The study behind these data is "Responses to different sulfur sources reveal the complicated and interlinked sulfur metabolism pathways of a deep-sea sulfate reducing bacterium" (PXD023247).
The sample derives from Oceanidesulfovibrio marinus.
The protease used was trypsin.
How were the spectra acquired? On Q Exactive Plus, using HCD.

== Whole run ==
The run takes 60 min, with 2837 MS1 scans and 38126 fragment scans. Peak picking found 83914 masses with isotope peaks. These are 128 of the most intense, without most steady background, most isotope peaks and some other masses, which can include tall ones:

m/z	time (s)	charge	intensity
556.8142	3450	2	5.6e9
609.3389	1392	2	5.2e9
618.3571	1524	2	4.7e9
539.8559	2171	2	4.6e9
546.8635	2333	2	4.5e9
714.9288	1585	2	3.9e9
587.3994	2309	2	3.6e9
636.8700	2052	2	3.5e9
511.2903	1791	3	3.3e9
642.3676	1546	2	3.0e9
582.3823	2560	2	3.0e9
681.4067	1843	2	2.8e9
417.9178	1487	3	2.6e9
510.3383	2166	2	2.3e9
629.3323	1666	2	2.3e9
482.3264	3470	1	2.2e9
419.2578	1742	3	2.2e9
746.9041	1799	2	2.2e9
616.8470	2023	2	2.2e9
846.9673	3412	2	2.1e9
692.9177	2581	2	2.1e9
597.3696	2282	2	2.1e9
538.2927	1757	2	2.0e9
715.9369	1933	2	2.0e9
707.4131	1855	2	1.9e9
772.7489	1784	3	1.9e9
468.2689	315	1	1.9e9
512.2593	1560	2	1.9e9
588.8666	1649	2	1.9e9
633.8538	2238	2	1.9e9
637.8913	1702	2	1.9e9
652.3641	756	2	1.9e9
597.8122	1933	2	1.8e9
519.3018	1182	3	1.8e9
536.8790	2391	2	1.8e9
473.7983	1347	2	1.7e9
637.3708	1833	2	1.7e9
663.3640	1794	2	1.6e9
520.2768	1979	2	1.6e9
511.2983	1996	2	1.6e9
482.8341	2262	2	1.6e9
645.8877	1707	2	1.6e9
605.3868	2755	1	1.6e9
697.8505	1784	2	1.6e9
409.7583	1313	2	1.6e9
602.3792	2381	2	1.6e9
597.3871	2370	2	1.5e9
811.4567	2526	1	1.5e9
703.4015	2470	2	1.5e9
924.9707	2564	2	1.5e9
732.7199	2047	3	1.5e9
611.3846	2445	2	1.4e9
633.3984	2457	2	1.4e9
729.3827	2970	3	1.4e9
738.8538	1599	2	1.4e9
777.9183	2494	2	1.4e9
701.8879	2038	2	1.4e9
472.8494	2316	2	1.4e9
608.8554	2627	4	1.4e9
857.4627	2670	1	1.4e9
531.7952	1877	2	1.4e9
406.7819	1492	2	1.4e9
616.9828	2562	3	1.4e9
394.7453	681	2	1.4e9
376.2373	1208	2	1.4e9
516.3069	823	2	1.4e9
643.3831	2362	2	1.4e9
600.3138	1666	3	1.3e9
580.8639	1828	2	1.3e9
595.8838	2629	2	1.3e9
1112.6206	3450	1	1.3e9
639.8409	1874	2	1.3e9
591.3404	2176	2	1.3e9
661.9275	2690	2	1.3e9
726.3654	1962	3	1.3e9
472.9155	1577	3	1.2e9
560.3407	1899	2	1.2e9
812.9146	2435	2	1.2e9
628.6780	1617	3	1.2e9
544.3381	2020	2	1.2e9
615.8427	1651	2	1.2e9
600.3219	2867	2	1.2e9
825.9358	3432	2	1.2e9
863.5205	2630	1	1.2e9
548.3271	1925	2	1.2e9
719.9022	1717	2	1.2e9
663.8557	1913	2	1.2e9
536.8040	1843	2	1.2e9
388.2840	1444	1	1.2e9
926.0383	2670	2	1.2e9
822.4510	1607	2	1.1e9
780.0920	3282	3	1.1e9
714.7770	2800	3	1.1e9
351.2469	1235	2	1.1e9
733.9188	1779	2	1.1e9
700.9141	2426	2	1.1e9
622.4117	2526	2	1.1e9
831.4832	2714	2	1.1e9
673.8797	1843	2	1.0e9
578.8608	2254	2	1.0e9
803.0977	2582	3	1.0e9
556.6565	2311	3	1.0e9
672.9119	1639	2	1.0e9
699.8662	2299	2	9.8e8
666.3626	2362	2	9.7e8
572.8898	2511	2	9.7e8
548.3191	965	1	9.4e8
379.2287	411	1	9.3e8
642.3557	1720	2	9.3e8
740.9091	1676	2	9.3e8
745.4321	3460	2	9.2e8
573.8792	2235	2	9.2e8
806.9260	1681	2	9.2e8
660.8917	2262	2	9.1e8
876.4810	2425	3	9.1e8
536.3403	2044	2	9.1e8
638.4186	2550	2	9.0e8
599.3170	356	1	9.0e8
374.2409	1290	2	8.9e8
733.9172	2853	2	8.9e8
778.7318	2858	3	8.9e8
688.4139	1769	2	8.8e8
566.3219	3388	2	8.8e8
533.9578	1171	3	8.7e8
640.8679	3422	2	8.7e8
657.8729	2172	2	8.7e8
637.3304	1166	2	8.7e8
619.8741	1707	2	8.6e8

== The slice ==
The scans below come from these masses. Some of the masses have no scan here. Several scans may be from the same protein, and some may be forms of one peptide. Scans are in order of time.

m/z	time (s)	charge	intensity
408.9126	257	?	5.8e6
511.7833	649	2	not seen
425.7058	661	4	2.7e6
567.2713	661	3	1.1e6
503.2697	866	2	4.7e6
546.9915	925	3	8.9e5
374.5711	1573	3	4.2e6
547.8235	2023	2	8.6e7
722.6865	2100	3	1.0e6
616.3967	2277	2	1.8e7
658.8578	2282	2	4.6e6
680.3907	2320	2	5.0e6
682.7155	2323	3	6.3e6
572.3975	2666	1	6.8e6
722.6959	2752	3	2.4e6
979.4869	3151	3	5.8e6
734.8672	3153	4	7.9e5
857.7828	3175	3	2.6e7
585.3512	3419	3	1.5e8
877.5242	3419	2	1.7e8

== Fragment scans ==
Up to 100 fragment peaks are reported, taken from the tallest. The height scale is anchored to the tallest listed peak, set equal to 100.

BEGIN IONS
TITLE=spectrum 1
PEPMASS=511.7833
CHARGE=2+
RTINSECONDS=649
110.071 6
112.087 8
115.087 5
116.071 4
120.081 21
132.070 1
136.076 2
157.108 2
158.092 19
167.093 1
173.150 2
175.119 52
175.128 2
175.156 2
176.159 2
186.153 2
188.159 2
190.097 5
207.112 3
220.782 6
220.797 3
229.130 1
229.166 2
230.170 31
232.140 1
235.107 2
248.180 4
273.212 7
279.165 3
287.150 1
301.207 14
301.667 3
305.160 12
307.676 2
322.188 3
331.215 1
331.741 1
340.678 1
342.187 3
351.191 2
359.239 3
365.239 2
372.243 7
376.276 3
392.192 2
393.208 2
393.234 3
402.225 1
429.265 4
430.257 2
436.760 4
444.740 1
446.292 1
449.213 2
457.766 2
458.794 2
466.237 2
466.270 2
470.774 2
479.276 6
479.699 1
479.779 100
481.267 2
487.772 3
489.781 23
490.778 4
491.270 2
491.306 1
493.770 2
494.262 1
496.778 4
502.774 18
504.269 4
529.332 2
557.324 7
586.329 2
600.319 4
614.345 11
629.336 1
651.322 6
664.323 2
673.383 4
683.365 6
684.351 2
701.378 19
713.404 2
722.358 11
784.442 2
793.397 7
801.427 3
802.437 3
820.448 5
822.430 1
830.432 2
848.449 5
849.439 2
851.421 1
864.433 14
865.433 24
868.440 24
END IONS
Match: [TMT6plex]-AAGQGSFR
How sure: 0.99
Identified fragments:
112.087	immonium R-NH3
120.081	immonium F
157.108	y1-H2O+
158.092	y1-NH3+
175.119	y1+
230.170	tag ion
273.212	a1+
301.207	b1+
305.160	y2-NH3+
322.188	y2+
372.243	b2+
392.192	y3-NH3+
429.265	b3+
449.213	y4-NH3+
466.237	y4+
502.774	parent-H2O++
529.332	a4+
557.324	b4+
614.345	b5+
651.322	y6+
673.383	a6+
683.365	b6-H2O+
684.351	b6-NH3+
701.378	b6+
722.358	y7+
820.448	a7+
830.432	b7-H2O+
848.449	b7+

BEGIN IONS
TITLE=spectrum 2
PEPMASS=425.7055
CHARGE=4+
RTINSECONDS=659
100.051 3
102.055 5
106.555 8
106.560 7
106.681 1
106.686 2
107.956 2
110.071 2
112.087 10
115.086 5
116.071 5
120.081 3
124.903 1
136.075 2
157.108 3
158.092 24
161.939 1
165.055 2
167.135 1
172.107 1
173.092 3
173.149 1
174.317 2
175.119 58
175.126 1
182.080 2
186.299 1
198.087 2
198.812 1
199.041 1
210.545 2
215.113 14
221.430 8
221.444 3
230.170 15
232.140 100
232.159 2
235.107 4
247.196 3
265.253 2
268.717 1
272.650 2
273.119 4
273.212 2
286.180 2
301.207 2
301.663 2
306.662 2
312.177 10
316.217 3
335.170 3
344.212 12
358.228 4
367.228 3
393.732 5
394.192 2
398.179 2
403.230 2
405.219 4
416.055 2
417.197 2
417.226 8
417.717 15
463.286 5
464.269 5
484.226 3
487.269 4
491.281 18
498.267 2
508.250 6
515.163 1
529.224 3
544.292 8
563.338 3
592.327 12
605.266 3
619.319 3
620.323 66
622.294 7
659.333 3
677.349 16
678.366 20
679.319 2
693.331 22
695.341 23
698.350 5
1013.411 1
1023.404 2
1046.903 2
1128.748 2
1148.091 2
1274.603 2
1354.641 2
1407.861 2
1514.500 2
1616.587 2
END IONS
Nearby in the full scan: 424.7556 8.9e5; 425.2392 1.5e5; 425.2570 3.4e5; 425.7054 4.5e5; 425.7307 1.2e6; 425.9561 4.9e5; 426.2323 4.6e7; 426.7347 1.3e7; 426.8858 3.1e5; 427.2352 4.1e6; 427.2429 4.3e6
Match: [TMT6plex]-QEGVDFSSHGDHR
How sure: 0.85
Identified fragments:
102.055	immonium E
110.071	immonium H
112.087	immonium R-NH3
120.081	immonium F
157.108	y1-H2O+
158.092	y1-NH3+
175.119	y1+
230.170	tag ion
312.177	y2+
358.228	b1+
398.179	y7++
484.226	y4+
487.269	b2+
529.224	y9++
544.292	b3+

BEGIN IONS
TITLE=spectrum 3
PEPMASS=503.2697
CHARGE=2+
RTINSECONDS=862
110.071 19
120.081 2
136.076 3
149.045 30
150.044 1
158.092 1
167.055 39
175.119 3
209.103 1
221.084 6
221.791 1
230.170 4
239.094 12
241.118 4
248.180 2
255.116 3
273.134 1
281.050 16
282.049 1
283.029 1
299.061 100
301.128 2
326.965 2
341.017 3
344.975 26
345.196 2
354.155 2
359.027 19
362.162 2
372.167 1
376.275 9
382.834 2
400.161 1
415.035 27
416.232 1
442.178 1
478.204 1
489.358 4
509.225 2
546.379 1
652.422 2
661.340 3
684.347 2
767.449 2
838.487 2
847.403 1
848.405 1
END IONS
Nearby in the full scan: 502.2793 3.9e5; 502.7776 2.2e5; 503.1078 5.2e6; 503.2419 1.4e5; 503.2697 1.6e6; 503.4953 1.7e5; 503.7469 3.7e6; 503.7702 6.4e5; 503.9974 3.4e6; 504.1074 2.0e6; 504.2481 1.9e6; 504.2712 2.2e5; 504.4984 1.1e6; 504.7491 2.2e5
Match: [TMT6plex]-DAPGGGFR
How sure: 0.90
Identified fragments:
120.081	immonium F
158.092	y1-NH3+
175.119	y1+
230.170	tag ion
345.196	b1+
416.232	b2+
661.340	y7+
684.347	b6+

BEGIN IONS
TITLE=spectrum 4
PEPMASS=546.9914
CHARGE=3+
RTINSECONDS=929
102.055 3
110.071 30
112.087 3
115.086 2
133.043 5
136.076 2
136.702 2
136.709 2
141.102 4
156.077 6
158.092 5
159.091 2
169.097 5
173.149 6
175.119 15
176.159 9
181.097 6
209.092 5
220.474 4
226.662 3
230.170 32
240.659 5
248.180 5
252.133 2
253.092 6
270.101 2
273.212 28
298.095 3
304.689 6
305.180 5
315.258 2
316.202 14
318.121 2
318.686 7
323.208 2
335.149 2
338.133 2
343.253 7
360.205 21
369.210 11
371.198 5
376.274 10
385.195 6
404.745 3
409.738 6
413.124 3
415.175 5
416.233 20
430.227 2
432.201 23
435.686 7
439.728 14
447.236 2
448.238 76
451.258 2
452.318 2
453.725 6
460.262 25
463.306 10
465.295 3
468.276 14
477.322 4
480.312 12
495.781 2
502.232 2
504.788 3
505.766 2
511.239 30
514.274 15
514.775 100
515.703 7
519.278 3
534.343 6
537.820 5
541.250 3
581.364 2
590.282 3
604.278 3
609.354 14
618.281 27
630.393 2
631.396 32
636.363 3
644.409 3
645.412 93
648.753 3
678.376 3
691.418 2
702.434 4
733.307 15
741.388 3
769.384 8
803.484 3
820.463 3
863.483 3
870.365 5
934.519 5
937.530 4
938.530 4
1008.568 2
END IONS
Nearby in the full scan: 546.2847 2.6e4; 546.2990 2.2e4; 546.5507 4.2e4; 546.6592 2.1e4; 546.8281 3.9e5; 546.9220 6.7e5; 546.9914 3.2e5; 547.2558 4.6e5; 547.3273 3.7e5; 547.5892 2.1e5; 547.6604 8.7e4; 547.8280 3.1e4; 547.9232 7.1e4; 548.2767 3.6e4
Match: [TMT6plex]-THPATVTAPASK[TMT6plex]
How sure: 0.99
Identified fragments:
110.071	immonium H
230.170	tag ion
316.202	y4++
318.686	b4++
360.205	b5-H2O++
369.210	b5++
376.274	y1+
409.738	b6-H2O++
460.262	b7-H2O++
463.306	y2+
468.276	b2+
495.781	b8-H2O++
504.788	b8++
534.343	y3+
537.820	y9++
631.396	y4+
636.363	b4+
702.434	y5+
803.484	y6+
937.530	b7+
1008.568	b8+

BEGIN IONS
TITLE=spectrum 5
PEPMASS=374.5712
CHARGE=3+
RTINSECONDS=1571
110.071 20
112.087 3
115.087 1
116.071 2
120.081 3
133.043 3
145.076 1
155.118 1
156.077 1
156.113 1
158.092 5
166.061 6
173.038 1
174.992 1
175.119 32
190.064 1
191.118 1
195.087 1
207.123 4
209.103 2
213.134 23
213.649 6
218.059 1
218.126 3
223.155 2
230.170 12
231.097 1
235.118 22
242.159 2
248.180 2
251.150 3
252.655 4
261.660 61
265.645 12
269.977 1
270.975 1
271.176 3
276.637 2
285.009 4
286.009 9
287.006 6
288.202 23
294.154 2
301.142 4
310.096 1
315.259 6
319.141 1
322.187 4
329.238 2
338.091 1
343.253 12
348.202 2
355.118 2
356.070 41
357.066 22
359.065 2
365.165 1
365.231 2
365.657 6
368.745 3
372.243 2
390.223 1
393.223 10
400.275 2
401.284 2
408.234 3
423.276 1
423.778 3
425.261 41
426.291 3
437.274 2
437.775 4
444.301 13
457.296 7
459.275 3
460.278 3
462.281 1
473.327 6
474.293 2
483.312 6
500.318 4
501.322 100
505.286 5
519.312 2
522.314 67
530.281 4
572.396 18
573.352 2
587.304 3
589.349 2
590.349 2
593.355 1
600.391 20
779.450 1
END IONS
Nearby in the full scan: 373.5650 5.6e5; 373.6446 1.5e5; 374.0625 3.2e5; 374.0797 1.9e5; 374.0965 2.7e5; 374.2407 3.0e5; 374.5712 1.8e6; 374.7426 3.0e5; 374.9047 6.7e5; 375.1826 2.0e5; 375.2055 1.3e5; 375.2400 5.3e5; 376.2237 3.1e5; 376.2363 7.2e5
Match: [TMT6plex]-ITGVPHLR
How sure: 0.99
Identified fragments:
110.071	immonium H
112.087	immonium R-NH3
158.092	y1-NH3+
175.119	y1+
207.123	internal-PH-CO
213.134	y3++
223.155	internal-HL-CO
230.170	tag ion
235.118	internal-PH
251.150	internal-HL
261.660	y4++
271.176	y2-NH3+
288.202	y2+
315.259	a1+
343.253	b1+
348.202	internal-PHL
408.234	y3-NH3+
425.261	y3+
426.291	b2-H2O+
444.301	b2+
473.327	a3+
474.293	b7++
483.312	b3-H2O+
501.322	b3+
505.286	y4-NH3+
522.314	y4+
572.396	a4+
600.391	b4+
779.450	y7+

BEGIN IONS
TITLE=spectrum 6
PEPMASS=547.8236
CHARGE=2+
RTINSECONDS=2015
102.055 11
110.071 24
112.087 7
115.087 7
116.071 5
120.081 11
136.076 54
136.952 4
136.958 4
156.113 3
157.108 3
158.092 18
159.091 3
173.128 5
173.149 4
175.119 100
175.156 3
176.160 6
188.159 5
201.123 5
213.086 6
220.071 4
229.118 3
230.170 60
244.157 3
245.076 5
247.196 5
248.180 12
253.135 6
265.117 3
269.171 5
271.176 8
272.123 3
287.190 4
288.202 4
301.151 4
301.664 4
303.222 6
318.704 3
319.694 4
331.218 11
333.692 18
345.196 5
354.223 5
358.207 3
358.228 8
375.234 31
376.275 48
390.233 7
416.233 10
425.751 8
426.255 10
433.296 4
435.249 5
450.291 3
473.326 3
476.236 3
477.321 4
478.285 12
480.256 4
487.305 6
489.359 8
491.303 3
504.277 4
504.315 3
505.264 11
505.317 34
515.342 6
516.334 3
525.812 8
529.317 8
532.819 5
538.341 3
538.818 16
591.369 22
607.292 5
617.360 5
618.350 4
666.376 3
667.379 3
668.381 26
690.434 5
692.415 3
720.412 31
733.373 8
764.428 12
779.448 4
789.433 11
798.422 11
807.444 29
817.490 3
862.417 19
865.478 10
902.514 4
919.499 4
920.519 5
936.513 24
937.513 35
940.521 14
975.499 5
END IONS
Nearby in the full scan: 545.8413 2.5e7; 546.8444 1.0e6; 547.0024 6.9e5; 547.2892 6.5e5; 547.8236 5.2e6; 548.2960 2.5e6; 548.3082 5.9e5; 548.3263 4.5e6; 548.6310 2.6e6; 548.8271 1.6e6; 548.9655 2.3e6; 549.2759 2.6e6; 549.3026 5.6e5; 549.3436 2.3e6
Match: [TMT6plex]-TFIESIR
How sure: 0.99
Identified fragments:
102.055	immonium E
112.087	immonium R-NH3
120.081	immonium F
157.108	y1-H2O+
158.092	y1-NH3+
175.119	y1+
230.170	tag ion
271.176	y2-NH3+
288.202	y2+
303.222	a1+
331.218	b1+
358.207	y3-NH3+
375.234	y3+
450.291	a2+
478.285	b2+
504.277	y4+
538.818	parent-H2O++
591.369	b3+
617.360	y5+
692.415	a4+
720.412	b4+
764.428	y6+
779.448	a5+
789.433	b5-H2O+
807.444	b5+
902.514	b6-H2O+
920.519	b6+
Another precursor seems to contribute: [TMT6plex]-QM[Oxidation]LDELYEK[TMT6plex] [z=3] - y1+ 376.275, b2+ 505.264, y2+ 505.317, b3+ 618.350, y3+ 668.381, b4+ 733.373, b5+ 862.417, b6+ 975.499

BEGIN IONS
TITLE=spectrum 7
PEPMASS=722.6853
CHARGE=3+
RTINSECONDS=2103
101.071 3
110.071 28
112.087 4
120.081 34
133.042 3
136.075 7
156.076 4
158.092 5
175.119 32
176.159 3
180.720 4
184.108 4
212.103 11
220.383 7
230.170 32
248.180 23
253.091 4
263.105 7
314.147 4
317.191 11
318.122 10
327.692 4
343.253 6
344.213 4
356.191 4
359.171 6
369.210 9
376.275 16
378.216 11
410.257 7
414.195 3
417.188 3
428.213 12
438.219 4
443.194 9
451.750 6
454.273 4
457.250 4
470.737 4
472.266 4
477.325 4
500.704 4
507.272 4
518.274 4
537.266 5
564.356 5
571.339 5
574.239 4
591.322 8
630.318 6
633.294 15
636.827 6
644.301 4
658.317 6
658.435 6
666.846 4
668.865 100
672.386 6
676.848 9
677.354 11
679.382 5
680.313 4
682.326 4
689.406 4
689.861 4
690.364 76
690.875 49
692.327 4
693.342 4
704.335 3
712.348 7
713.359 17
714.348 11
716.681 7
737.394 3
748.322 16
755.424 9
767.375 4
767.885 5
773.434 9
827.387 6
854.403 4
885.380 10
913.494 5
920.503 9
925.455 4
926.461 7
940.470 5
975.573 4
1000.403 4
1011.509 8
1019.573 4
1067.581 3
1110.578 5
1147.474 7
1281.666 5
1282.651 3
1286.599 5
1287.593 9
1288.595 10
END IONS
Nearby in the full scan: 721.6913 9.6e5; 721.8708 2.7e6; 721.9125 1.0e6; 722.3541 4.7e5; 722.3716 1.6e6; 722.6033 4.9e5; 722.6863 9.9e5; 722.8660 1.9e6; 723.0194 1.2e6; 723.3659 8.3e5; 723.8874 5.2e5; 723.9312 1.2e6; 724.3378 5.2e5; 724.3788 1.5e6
Match: [TMT6plex]-GANVTTFVFDHN[Deamidated]NSDAAR
How sure: 0.99
Identified fragments:
110.071	immonium H
112.087	immonium R-NH3
120.081	immonium F
158.092	y1-NH3+
175.119	y1+
230.170	tag ion
317.191	y3+
443.194	y8++
472.266	b3+
500.704	y9++
571.339	b4+
574.239	y10++
633.294	y6+
672.386	b5+
716.681	parent-H2O+++
748.322	y7+
755.424	b6-H2O+
767.375	b12++
773.434	b6+
885.380	y8+
920.503	b7+
1000.403	y9+
1019.573	b8+
1147.474	y10+
1281.666	b10+

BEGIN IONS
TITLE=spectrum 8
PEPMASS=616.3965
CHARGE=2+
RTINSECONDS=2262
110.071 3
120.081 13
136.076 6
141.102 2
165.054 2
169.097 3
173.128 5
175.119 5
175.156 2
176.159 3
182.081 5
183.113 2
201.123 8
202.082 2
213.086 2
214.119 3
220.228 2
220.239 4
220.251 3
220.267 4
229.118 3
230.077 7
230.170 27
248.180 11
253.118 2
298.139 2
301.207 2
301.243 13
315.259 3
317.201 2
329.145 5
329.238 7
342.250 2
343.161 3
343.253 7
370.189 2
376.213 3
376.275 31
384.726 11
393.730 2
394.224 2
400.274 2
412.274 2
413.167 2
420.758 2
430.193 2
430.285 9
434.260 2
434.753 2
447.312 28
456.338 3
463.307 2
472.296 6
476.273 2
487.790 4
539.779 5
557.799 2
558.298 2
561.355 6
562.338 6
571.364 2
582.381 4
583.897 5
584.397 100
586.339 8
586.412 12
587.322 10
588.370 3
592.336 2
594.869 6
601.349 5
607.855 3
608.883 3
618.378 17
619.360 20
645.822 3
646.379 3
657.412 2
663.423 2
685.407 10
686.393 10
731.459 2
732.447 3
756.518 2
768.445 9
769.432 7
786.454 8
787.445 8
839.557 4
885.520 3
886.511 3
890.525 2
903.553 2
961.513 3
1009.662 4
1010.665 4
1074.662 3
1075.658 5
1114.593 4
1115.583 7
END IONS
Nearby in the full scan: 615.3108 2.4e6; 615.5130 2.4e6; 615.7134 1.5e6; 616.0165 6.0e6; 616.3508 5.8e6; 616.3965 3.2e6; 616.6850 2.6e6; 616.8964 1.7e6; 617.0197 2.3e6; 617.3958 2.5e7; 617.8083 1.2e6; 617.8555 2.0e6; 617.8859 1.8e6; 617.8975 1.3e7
Match: [TMT6plex]-VM[Oxidation]GLPLK[TMT6plex]
How sure: 0.35
Identified fragments:
230.170	tag ion
301.243	a1+
329.238	b1+
376.275	y1+
412.274	b2-CH4SO+
476.273	b2+
582.381	b4-CH4SO+
584.397	parent-CH4SO++
586.412	y3+
646.379	b4+
756.518	y5+
839.557	y6-CH4SO+
903.553	y6+

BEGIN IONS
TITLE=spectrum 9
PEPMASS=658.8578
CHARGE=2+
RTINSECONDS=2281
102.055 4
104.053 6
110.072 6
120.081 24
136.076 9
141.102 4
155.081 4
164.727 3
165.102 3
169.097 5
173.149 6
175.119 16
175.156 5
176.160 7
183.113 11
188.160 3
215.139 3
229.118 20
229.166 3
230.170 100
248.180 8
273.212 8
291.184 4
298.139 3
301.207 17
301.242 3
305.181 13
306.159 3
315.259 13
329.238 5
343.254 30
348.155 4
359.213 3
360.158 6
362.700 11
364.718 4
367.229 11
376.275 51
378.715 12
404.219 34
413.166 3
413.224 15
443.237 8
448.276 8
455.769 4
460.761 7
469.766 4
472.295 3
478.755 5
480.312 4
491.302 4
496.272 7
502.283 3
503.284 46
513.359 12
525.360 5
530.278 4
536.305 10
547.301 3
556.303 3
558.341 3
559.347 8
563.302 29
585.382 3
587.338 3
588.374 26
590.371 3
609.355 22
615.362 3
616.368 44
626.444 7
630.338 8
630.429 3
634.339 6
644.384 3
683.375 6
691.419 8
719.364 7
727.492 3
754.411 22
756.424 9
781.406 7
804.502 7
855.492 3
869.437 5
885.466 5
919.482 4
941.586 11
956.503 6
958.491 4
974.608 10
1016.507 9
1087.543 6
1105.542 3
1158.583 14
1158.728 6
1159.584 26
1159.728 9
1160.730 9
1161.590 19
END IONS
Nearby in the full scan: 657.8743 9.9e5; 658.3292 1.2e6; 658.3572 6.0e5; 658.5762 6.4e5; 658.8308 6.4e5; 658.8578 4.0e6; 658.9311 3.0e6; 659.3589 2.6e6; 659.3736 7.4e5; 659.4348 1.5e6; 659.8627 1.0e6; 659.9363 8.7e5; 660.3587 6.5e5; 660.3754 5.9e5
Match: [TMT6plex]-AFDAFC[Carbamidomethyl]K[TMT6plex]
How sure: 0.99
Identified fragments:
120.081	immonium F
230.170	tag ion
273.212	a1+
301.207	b1+
376.275	y1+
448.276	b2+
536.305	y2+
563.302	b3+
634.339	b4+
683.375	y3+
754.411	y4+
781.406	b5+
869.437	y5+
1016.507	y6+

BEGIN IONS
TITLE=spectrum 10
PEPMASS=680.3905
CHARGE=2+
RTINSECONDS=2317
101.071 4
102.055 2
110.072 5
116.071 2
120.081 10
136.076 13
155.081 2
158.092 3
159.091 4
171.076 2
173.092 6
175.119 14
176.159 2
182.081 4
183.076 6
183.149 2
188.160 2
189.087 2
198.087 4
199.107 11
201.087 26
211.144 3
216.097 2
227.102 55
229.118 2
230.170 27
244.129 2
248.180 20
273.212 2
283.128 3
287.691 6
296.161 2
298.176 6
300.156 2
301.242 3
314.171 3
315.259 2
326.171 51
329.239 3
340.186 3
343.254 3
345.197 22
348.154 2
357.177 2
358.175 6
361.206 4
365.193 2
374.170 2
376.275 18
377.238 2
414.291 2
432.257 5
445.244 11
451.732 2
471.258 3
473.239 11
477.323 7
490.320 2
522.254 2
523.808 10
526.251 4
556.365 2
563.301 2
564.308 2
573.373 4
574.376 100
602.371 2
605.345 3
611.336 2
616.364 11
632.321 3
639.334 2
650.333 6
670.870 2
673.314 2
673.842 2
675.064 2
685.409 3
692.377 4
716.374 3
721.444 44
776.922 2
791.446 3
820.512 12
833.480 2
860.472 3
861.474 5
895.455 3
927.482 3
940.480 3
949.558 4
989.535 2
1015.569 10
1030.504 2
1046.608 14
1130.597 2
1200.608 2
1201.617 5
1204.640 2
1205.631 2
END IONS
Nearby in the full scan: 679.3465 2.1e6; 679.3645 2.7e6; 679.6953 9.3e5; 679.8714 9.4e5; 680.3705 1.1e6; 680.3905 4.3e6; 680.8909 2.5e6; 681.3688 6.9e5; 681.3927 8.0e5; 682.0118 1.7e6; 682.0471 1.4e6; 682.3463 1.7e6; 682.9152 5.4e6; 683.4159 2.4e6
Match: EALPEVFPTK[TMT6plex]
How sure: 0.99
Identified fragments:
102.055	a1+
120.081	immonium F
173.092	a2+
183.076	b2-H2O+
201.087	b2+
230.170	tag ion
296.161	b3-H2O+
314.171	b3+
326.171	internal-PEV
340.186	internal-LPE
376.275	y1+
445.244	internal-VFPT
473.239	internal-PEVF
477.323	y2+
522.254	b5-H2O+
523.808	y7++
556.365	y3-H2O+
574.376	y3+
611.336	a6+
639.334	b6+
721.444	y4+
820.512	y5+
949.558	y6+
1046.608	y7+

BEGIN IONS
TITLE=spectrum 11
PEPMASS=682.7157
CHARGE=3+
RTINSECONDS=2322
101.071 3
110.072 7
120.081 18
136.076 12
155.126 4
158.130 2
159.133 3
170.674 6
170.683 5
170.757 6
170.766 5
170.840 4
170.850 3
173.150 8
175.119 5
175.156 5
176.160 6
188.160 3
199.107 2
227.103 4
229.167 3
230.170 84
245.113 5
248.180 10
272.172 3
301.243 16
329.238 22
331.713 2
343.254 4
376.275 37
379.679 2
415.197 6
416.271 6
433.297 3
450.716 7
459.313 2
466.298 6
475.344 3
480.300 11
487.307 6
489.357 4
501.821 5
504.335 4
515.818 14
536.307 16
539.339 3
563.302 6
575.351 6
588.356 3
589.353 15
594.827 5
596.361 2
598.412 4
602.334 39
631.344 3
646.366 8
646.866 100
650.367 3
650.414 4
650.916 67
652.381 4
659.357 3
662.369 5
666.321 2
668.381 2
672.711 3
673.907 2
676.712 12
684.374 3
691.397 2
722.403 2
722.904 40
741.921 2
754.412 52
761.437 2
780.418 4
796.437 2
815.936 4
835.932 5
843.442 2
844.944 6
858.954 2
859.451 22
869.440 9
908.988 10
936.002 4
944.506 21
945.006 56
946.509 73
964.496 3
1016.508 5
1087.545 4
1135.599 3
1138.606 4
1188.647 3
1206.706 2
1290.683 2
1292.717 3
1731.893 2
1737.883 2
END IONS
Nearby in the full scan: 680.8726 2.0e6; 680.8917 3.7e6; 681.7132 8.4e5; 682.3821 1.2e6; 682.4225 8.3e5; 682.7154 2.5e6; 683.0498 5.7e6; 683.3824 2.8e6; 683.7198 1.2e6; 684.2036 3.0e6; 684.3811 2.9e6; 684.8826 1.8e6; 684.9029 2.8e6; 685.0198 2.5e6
Against scan 9, this peptide measures about 729.42 Da heavier. The peaks in common include that scan's y1+, y2+, y4+, y5+ and y6+. Shifted by that mass: that scan's b3+ to 1292.717 (b8+ here).
Match: [TMT6plex]-VSADK[TMT6plex]AFDAFC[Carbamidomethyl]K[TMT6plex]
How sure: 0.99
Identified fragments:
120.081	immonium F
230.170	tag ion
301.243	a1+
329.238	b1+
376.275	y1+
416.271	b2+
459.313	a3+
480.300	b5++
487.307	b3+
515.818	b6++
536.307	y2+
589.353	b7++
602.334	b4+
646.866	b8++
676.712	parent-H2O+++
691.397	internal-DK[TMT6plex]AF
722.904	y8++
754.412	y4+
780.418	y9++
815.936	y10++
835.932	b11++
859.451	y11++
869.440	y5+
1016.508	y6+
1087.545	y7+
1292.717	b8+

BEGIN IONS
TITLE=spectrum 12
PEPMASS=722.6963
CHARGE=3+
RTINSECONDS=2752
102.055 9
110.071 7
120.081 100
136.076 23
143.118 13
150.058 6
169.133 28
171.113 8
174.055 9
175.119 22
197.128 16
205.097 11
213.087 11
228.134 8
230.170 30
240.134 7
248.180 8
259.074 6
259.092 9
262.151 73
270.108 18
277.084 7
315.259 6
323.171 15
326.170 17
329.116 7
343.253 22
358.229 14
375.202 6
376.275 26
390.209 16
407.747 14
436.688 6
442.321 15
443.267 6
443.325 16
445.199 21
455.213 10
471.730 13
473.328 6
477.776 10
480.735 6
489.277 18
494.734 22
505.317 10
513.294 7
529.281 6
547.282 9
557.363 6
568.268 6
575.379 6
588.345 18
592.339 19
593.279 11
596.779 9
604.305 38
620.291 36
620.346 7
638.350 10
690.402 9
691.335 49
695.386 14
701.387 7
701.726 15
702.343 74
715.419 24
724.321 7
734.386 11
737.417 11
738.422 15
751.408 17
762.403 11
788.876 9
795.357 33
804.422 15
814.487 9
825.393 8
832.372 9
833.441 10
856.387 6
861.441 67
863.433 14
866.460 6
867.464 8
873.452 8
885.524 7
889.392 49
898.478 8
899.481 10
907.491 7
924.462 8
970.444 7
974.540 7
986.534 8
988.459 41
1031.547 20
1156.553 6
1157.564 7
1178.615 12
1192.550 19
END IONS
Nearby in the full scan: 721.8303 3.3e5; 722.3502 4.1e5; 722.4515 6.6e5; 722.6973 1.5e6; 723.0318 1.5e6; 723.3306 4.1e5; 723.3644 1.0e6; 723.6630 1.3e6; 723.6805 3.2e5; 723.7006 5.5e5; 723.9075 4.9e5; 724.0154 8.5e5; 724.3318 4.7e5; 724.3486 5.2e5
Match: [TMT6plex]-M[Oxidation]ENPDGVFGIGLSGGLDSR
How sure: 0.99
Identified fragments:
102.055	immonium E
120.081	immonium F
175.119	y1+
228.134	internal-GIG
230.170	tag ion
262.151	y2+
270.108	internal-PDG
375.202	internal-FGIG
547.282	y5+
604.305	y6+
620.291	b3+
691.335	y7+
804.422	y8+
825.393	b6-CH4SO+
832.372	b5+
861.441	y9+
889.392	b6+
924.462	b7-CH4SO+
970.444	b7-H2O+
988.459	b7+
1031.547	y11+
1178.615	y12+
1192.550	b9+

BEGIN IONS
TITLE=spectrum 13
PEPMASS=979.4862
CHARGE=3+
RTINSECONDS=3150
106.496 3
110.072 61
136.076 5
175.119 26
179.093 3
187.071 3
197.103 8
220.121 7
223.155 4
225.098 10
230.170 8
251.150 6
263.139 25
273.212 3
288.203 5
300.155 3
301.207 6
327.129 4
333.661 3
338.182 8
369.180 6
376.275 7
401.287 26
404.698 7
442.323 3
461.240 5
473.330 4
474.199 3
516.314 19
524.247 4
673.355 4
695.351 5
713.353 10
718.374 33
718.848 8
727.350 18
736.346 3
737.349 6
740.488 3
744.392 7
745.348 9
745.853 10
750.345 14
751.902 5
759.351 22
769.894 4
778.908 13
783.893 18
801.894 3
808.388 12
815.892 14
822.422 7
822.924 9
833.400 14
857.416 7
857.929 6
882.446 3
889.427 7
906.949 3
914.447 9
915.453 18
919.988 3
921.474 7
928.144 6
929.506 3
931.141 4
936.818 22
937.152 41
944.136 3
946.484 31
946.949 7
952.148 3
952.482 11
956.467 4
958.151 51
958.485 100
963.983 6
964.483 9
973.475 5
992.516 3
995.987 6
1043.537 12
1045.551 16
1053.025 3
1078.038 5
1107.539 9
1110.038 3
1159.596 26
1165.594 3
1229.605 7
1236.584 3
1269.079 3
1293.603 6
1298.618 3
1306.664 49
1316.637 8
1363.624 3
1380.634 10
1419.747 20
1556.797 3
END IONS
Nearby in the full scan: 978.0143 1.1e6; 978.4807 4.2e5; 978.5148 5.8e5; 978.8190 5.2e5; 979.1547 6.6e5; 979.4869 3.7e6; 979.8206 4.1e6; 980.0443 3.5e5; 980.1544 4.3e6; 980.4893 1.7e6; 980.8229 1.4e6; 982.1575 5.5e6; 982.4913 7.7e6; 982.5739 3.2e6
Match: [TMT6plex]-AM[Oxidation]M[Oxidation]AAALADGESHLFNVLDSDDLIR
How sure: 0.99
Identified fragments:
110.072	immonium H
175.119	y1+
187.071	internal-AD
197.103	internal-SH-CO
223.155	internal-HL-CO
225.098	internal-SH
230.170	tag ion
251.150	internal-HL
273.212	a1+
288.203	y2+
300.155	internal-LAD
301.207	b1+
338.182	internal-SHL
401.287	y3+
516.314	y4+
673.355	b5-CH4SO+
718.374	y6+
737.349	b5+
744.392	b6-CH4SO+
750.345	b13-H2O++
759.351	b13++
778.908	y13++
808.388	b6+
815.892	b14++
822.422	y14++
822.924	y14++ isotope
833.400	y7+
889.427	b15++
906.949	y16-NH3++
915.453	y16++
921.474	b7+
946.484	y8+
958.151	parent-CH4SO+++
958.485	parent-CH4SO+++ isotope
973.475	parent-H2O+++
992.516	b8+
995.987	b17++
1043.537	b9-CH4SO+
1045.551	y9+
1107.539	b9+
1110.038	b19++
1159.596	y10+
1229.605	b11-CH4SO+
1236.584	y23-NH3++
1293.603	b11+
1306.664	y11+
1316.637	b12-CH4SO+
1380.634	b12+
1419.747	y12+
1556.797	y13+

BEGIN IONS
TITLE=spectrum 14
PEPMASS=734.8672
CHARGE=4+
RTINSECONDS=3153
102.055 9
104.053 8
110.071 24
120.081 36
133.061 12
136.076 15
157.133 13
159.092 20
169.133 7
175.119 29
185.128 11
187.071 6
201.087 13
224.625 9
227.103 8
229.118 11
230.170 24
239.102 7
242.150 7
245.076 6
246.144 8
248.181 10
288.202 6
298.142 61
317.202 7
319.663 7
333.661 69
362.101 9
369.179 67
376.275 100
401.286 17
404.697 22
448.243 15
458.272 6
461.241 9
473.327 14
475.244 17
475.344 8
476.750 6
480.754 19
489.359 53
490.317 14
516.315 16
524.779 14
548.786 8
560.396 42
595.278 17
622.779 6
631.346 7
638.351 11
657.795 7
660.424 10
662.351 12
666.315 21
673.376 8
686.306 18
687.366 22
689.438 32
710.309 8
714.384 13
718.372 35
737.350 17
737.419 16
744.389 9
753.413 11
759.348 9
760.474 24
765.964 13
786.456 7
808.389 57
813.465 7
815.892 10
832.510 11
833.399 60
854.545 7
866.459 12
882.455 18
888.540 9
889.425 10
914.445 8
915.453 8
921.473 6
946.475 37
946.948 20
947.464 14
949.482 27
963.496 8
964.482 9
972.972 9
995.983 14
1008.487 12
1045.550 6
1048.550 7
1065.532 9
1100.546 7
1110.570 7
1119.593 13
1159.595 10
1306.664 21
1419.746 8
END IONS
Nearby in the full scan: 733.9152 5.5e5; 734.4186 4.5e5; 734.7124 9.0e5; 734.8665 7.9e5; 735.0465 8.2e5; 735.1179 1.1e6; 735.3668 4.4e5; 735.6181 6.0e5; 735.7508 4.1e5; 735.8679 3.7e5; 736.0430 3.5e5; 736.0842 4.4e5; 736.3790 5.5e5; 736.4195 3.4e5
The same neutral mass as scan 13, in a different charge state and at about the same time. Recurring here: scan 13's y6+, y7+, y8+, y9+, y10+, y11+, y12+ and y16++.
Match: [TMT6plex]-AM[Oxidation]M[Oxidation]AAALADGESHLFNVLDSDDLIR
How sure: 0.99
Identified fragments:
102.055	immonium E
104.053	immonium M
110.071	immonium H
120.081	immonium F
175.119	y1+
230.170	tag ion
288.202	y2+
401.286	y3+
448.243	b2+
516.315	y4+
595.278	b3+
631.346	y5+
666.315	b4+
718.372	y6+
737.350	b5+
744.389	b6-CH4SO+
759.348	b13++
808.389	b6+
815.892	b14++
833.399	y7+
889.425	b15++
915.453	y16++
921.473	b7+
946.475	y8+
972.972	y17++
995.983	b17++
1008.487	y18++
1045.550	y9+
1100.546	y20++
1159.595	y10+
1306.664	y11+
1419.746	y12+
Another precursor seems to contribute: [TMT6plex]-GFGFVEM[Oxidation]DDAGAAEAIK[TMT6plex] [z=3] - y1+ 376.275, y2+ 489.359, y3+ 560.396, b4+ 638.351, y4+ 689.438, b5+ 737.419, y5+ 760.474, b6+ 866.459, y7+ 888.540

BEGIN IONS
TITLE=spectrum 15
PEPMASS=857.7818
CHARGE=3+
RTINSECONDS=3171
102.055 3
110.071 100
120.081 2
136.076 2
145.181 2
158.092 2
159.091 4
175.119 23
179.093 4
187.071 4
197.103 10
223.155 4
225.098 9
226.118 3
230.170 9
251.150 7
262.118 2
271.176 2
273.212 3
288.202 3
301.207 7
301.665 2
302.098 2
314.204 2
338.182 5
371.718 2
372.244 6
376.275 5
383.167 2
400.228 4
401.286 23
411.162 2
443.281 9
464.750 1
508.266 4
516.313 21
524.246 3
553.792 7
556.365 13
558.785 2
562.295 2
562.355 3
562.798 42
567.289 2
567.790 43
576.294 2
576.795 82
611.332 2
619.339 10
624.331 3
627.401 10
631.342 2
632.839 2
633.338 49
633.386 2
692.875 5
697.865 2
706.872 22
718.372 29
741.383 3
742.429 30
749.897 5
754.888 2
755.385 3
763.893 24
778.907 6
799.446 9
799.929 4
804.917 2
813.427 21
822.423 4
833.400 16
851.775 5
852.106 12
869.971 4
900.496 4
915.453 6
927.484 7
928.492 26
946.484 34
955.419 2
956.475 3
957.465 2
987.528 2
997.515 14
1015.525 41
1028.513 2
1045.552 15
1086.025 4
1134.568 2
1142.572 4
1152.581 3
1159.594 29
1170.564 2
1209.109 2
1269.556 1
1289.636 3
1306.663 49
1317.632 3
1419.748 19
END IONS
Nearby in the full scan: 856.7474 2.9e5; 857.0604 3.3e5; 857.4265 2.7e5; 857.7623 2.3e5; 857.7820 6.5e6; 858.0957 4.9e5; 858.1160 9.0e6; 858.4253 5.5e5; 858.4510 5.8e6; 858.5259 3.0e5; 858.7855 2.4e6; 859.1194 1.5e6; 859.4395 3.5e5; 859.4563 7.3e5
Against scan 13, the neutral mass is about 365.11 Da lighter. The peaks in common include scan 13's y8+, y9+, y10+, y11+, y12+, y13++, y14++ and y16++. Shifted by that mass: scan 13's b5+ to 372.244 (b2+ here), b6+ to 443.281 (b3+ here), b7+ to 556.365 (b4+ here), b8+ to 627.401 (b5+ here), b9+ to 742.429 (b6+ here).
Match: [TMT6plex]-AAALADGESHLFNVLDSDDLIR
How sure: 0.99
Identified fragments:
102.055	immonium E
110.071	immonium H
120.081	immonium F
158.092	y1-NH3+
175.119	y1+
187.071	internal-AD
197.103	internal-SH-CO
223.155	internal-HL-CO
225.098	internal-SH
230.170	tag ion
251.150	internal-HL
262.118	internal-FN
271.176	y2-NH3+
273.212	a1+
288.202	y2+
301.207	b1+
302.098	internal-DGE
338.182	internal-SHL
372.244	b2+
401.286	y3+
411.162	internal-GESH
443.281	b3+
516.313	y4+
556.365	b4+
567.790	b10-H2O++
576.795	b10++
624.331	b11-H2O++
627.401	b5+
631.342	y5+
633.338	b11++
697.865	b12-H2O++
706.872	b12++
718.372	y6+
742.429	b6+
754.888	b13-H2O++
755.385	b13-NH3++
763.893	b13++
778.907	y13++
799.446	b7+
804.917	b14-NH3++
813.427	b14++
822.423	y14++
833.400	y7+
851.775	parent-H2O+++
852.106	parent-NH3+++
869.971	b15++
900.496	a8+
915.453	y16++
927.484	b16++
928.492	b8+
946.484	y8+
987.528	a9+
997.515	b9-H2O+
1015.525	b9+
1028.513	b18++
1045.552	y9+
1086.025	b19++
1134.568	b10-H2O+
1142.572	b20++
1152.581	b10+
1159.594	y10+
1289.636	y11-NH3+
1306.663	y11+
1419.748	y12+

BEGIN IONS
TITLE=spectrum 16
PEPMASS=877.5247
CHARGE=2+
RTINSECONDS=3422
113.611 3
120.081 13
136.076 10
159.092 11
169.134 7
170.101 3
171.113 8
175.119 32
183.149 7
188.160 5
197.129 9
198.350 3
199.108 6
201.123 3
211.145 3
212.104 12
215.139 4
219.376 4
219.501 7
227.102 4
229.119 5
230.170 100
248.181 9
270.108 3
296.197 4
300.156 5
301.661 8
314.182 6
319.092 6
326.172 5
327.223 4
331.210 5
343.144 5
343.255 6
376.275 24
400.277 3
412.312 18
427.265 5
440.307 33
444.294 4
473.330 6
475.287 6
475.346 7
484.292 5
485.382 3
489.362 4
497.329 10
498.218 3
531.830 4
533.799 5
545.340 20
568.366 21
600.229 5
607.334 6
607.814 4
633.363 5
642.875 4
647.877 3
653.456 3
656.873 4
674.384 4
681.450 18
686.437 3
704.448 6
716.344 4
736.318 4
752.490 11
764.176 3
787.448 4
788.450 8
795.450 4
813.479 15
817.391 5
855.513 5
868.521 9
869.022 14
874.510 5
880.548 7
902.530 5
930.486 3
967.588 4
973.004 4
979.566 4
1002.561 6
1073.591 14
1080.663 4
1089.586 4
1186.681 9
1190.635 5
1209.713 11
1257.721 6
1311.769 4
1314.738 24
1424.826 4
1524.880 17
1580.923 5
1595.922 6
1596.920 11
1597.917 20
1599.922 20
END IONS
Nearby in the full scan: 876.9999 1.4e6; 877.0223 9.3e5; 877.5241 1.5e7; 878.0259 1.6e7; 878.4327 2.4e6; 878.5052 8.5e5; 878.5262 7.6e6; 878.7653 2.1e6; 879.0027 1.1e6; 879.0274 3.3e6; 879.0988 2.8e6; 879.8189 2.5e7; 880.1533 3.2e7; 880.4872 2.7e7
Match: [TMT6plex]-PIGALAQSLETLGVR
How sure: 0.99
Identified fragments:
175.119	y1+
230.170	tag ion
314.182	y3-NH3+
327.223	b1+
331.210	y3+
412.312	a2+
427.265	y4-NH3+
440.307	b2+
444.294	y4+
497.329	b3+
545.340	y5+
568.366	b4+
653.456	a5+
674.384	y6+
681.450	b5+
752.490	b6+
868.521	parent-H2O++
869.022	parent-H2O++ isotope
874.510	y8+
880.548	b7+
967.588	b8+
1002.561	y9+
1073.591	y10+
1080.663	b9+
1186.681	y11+
1209.713	b10+
1257.721	y12+
1314.738	y13+

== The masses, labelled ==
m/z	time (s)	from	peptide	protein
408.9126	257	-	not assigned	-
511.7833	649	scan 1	[TMT6plex]-AAGQGSFR	aroA
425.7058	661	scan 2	[TMT6plex]-QEGVDFSSHGDHR	aroA
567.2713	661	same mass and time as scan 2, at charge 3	[TMT6plex]-QEGVDFSSHGDHR	aroA
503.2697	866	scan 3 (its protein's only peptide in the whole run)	[TMT6plex]-DAPGGGFR	Glycosyltransferase family 2 protein (A0ABX6NAU4) (rests on one peptide)
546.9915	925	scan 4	[TMT6plex]-THPATVTAPASK[TMT6plex]	aroA
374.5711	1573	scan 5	[TMT6plex]-ITGVPHLR	aroA
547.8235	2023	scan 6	[TMT6plex]-TFIESIR	asparagine synthase (glutamine-hydrolyzing) (A0ABX6NJZ8)
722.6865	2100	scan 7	[TMT6plex]-GANVTTFVFDHN[Deamidated]NSDAAR	asparagine synthase (glutamine-hydrolyzing) (A0ABX6NJZ8)
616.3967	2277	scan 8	[TMT6plex]-VM[Oxidation]GLPLK[TMT6plex] (only a guess)	asparagine synthase (glutamine-hydrolyzing) (A0ABX6NJZ8), if the peptide is right
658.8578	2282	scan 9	[TMT6plex]-AFDAFC[Carbamidomethyl]K[TMT6plex]	HU family DNA-binding protein (A0A6P1ZEN4)
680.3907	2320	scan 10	EALPEVFPTK[TMT6plex]	HU family DNA-binding protein (A0A6P1ZEN4)
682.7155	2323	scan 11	[TMT6plex]-VSADK[TMT6plex]AFDAFC[Carbamidomethyl]K[TMT6plex]	HU family DNA-binding protein (A0A6P1ZEN4)
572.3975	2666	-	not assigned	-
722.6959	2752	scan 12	[TMT6plex]-M[Oxidation]ENPDGVFGIGLSGGLDSR	asparagine synthase (glutamine-hydrolyzing) (A0ABX6NJZ8)
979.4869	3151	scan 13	[TMT6plex]-AM[Oxidation]M[Oxidation]AAALADGESHLFNVLDSDDLIR	aroA
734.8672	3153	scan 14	[TMT6plex]-AM[Oxidation]M[Oxidation]AAALADGESHLFNVLDSDDLIR	aroA
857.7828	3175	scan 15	[TMT6plex]-AAALADGESHLFNVLDSDDLIR	aroA
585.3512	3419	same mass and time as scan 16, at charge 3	[TMT6plex]-PIGALAQSLETLGVR	aroA
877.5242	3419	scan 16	[TMT6plex]-PIGALAQSLETLGVR	aroA

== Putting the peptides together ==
- Scans 1, 2, 4, 5, 13, 14, 15 and 16: 7 peptides of 3-phosphoshikimate 1-carboxyvinyltransferase (aroA, A0ABX6NGV2). These scans cover residues 5-16, 22-46, 107-114, 125-139, 352-359 and 400-412 of its 455 residues.
- Scans 6, 7 and 12: 3 peptides of asparagine synthase (glutamine-hydrolyzing) (E8L03_19605, A0ABX6NJZ8). These scans cover residues 136-142, 192-210 and 220-237 of its 538 residues. Scan 8 may belong here too.
- Scans 9, 10 and 11: 3 peptides of HU family DNA-binding protein (DQK91_13840, A0A6P1ZEN4). These scans cover residues 13-34 of its 95 residues.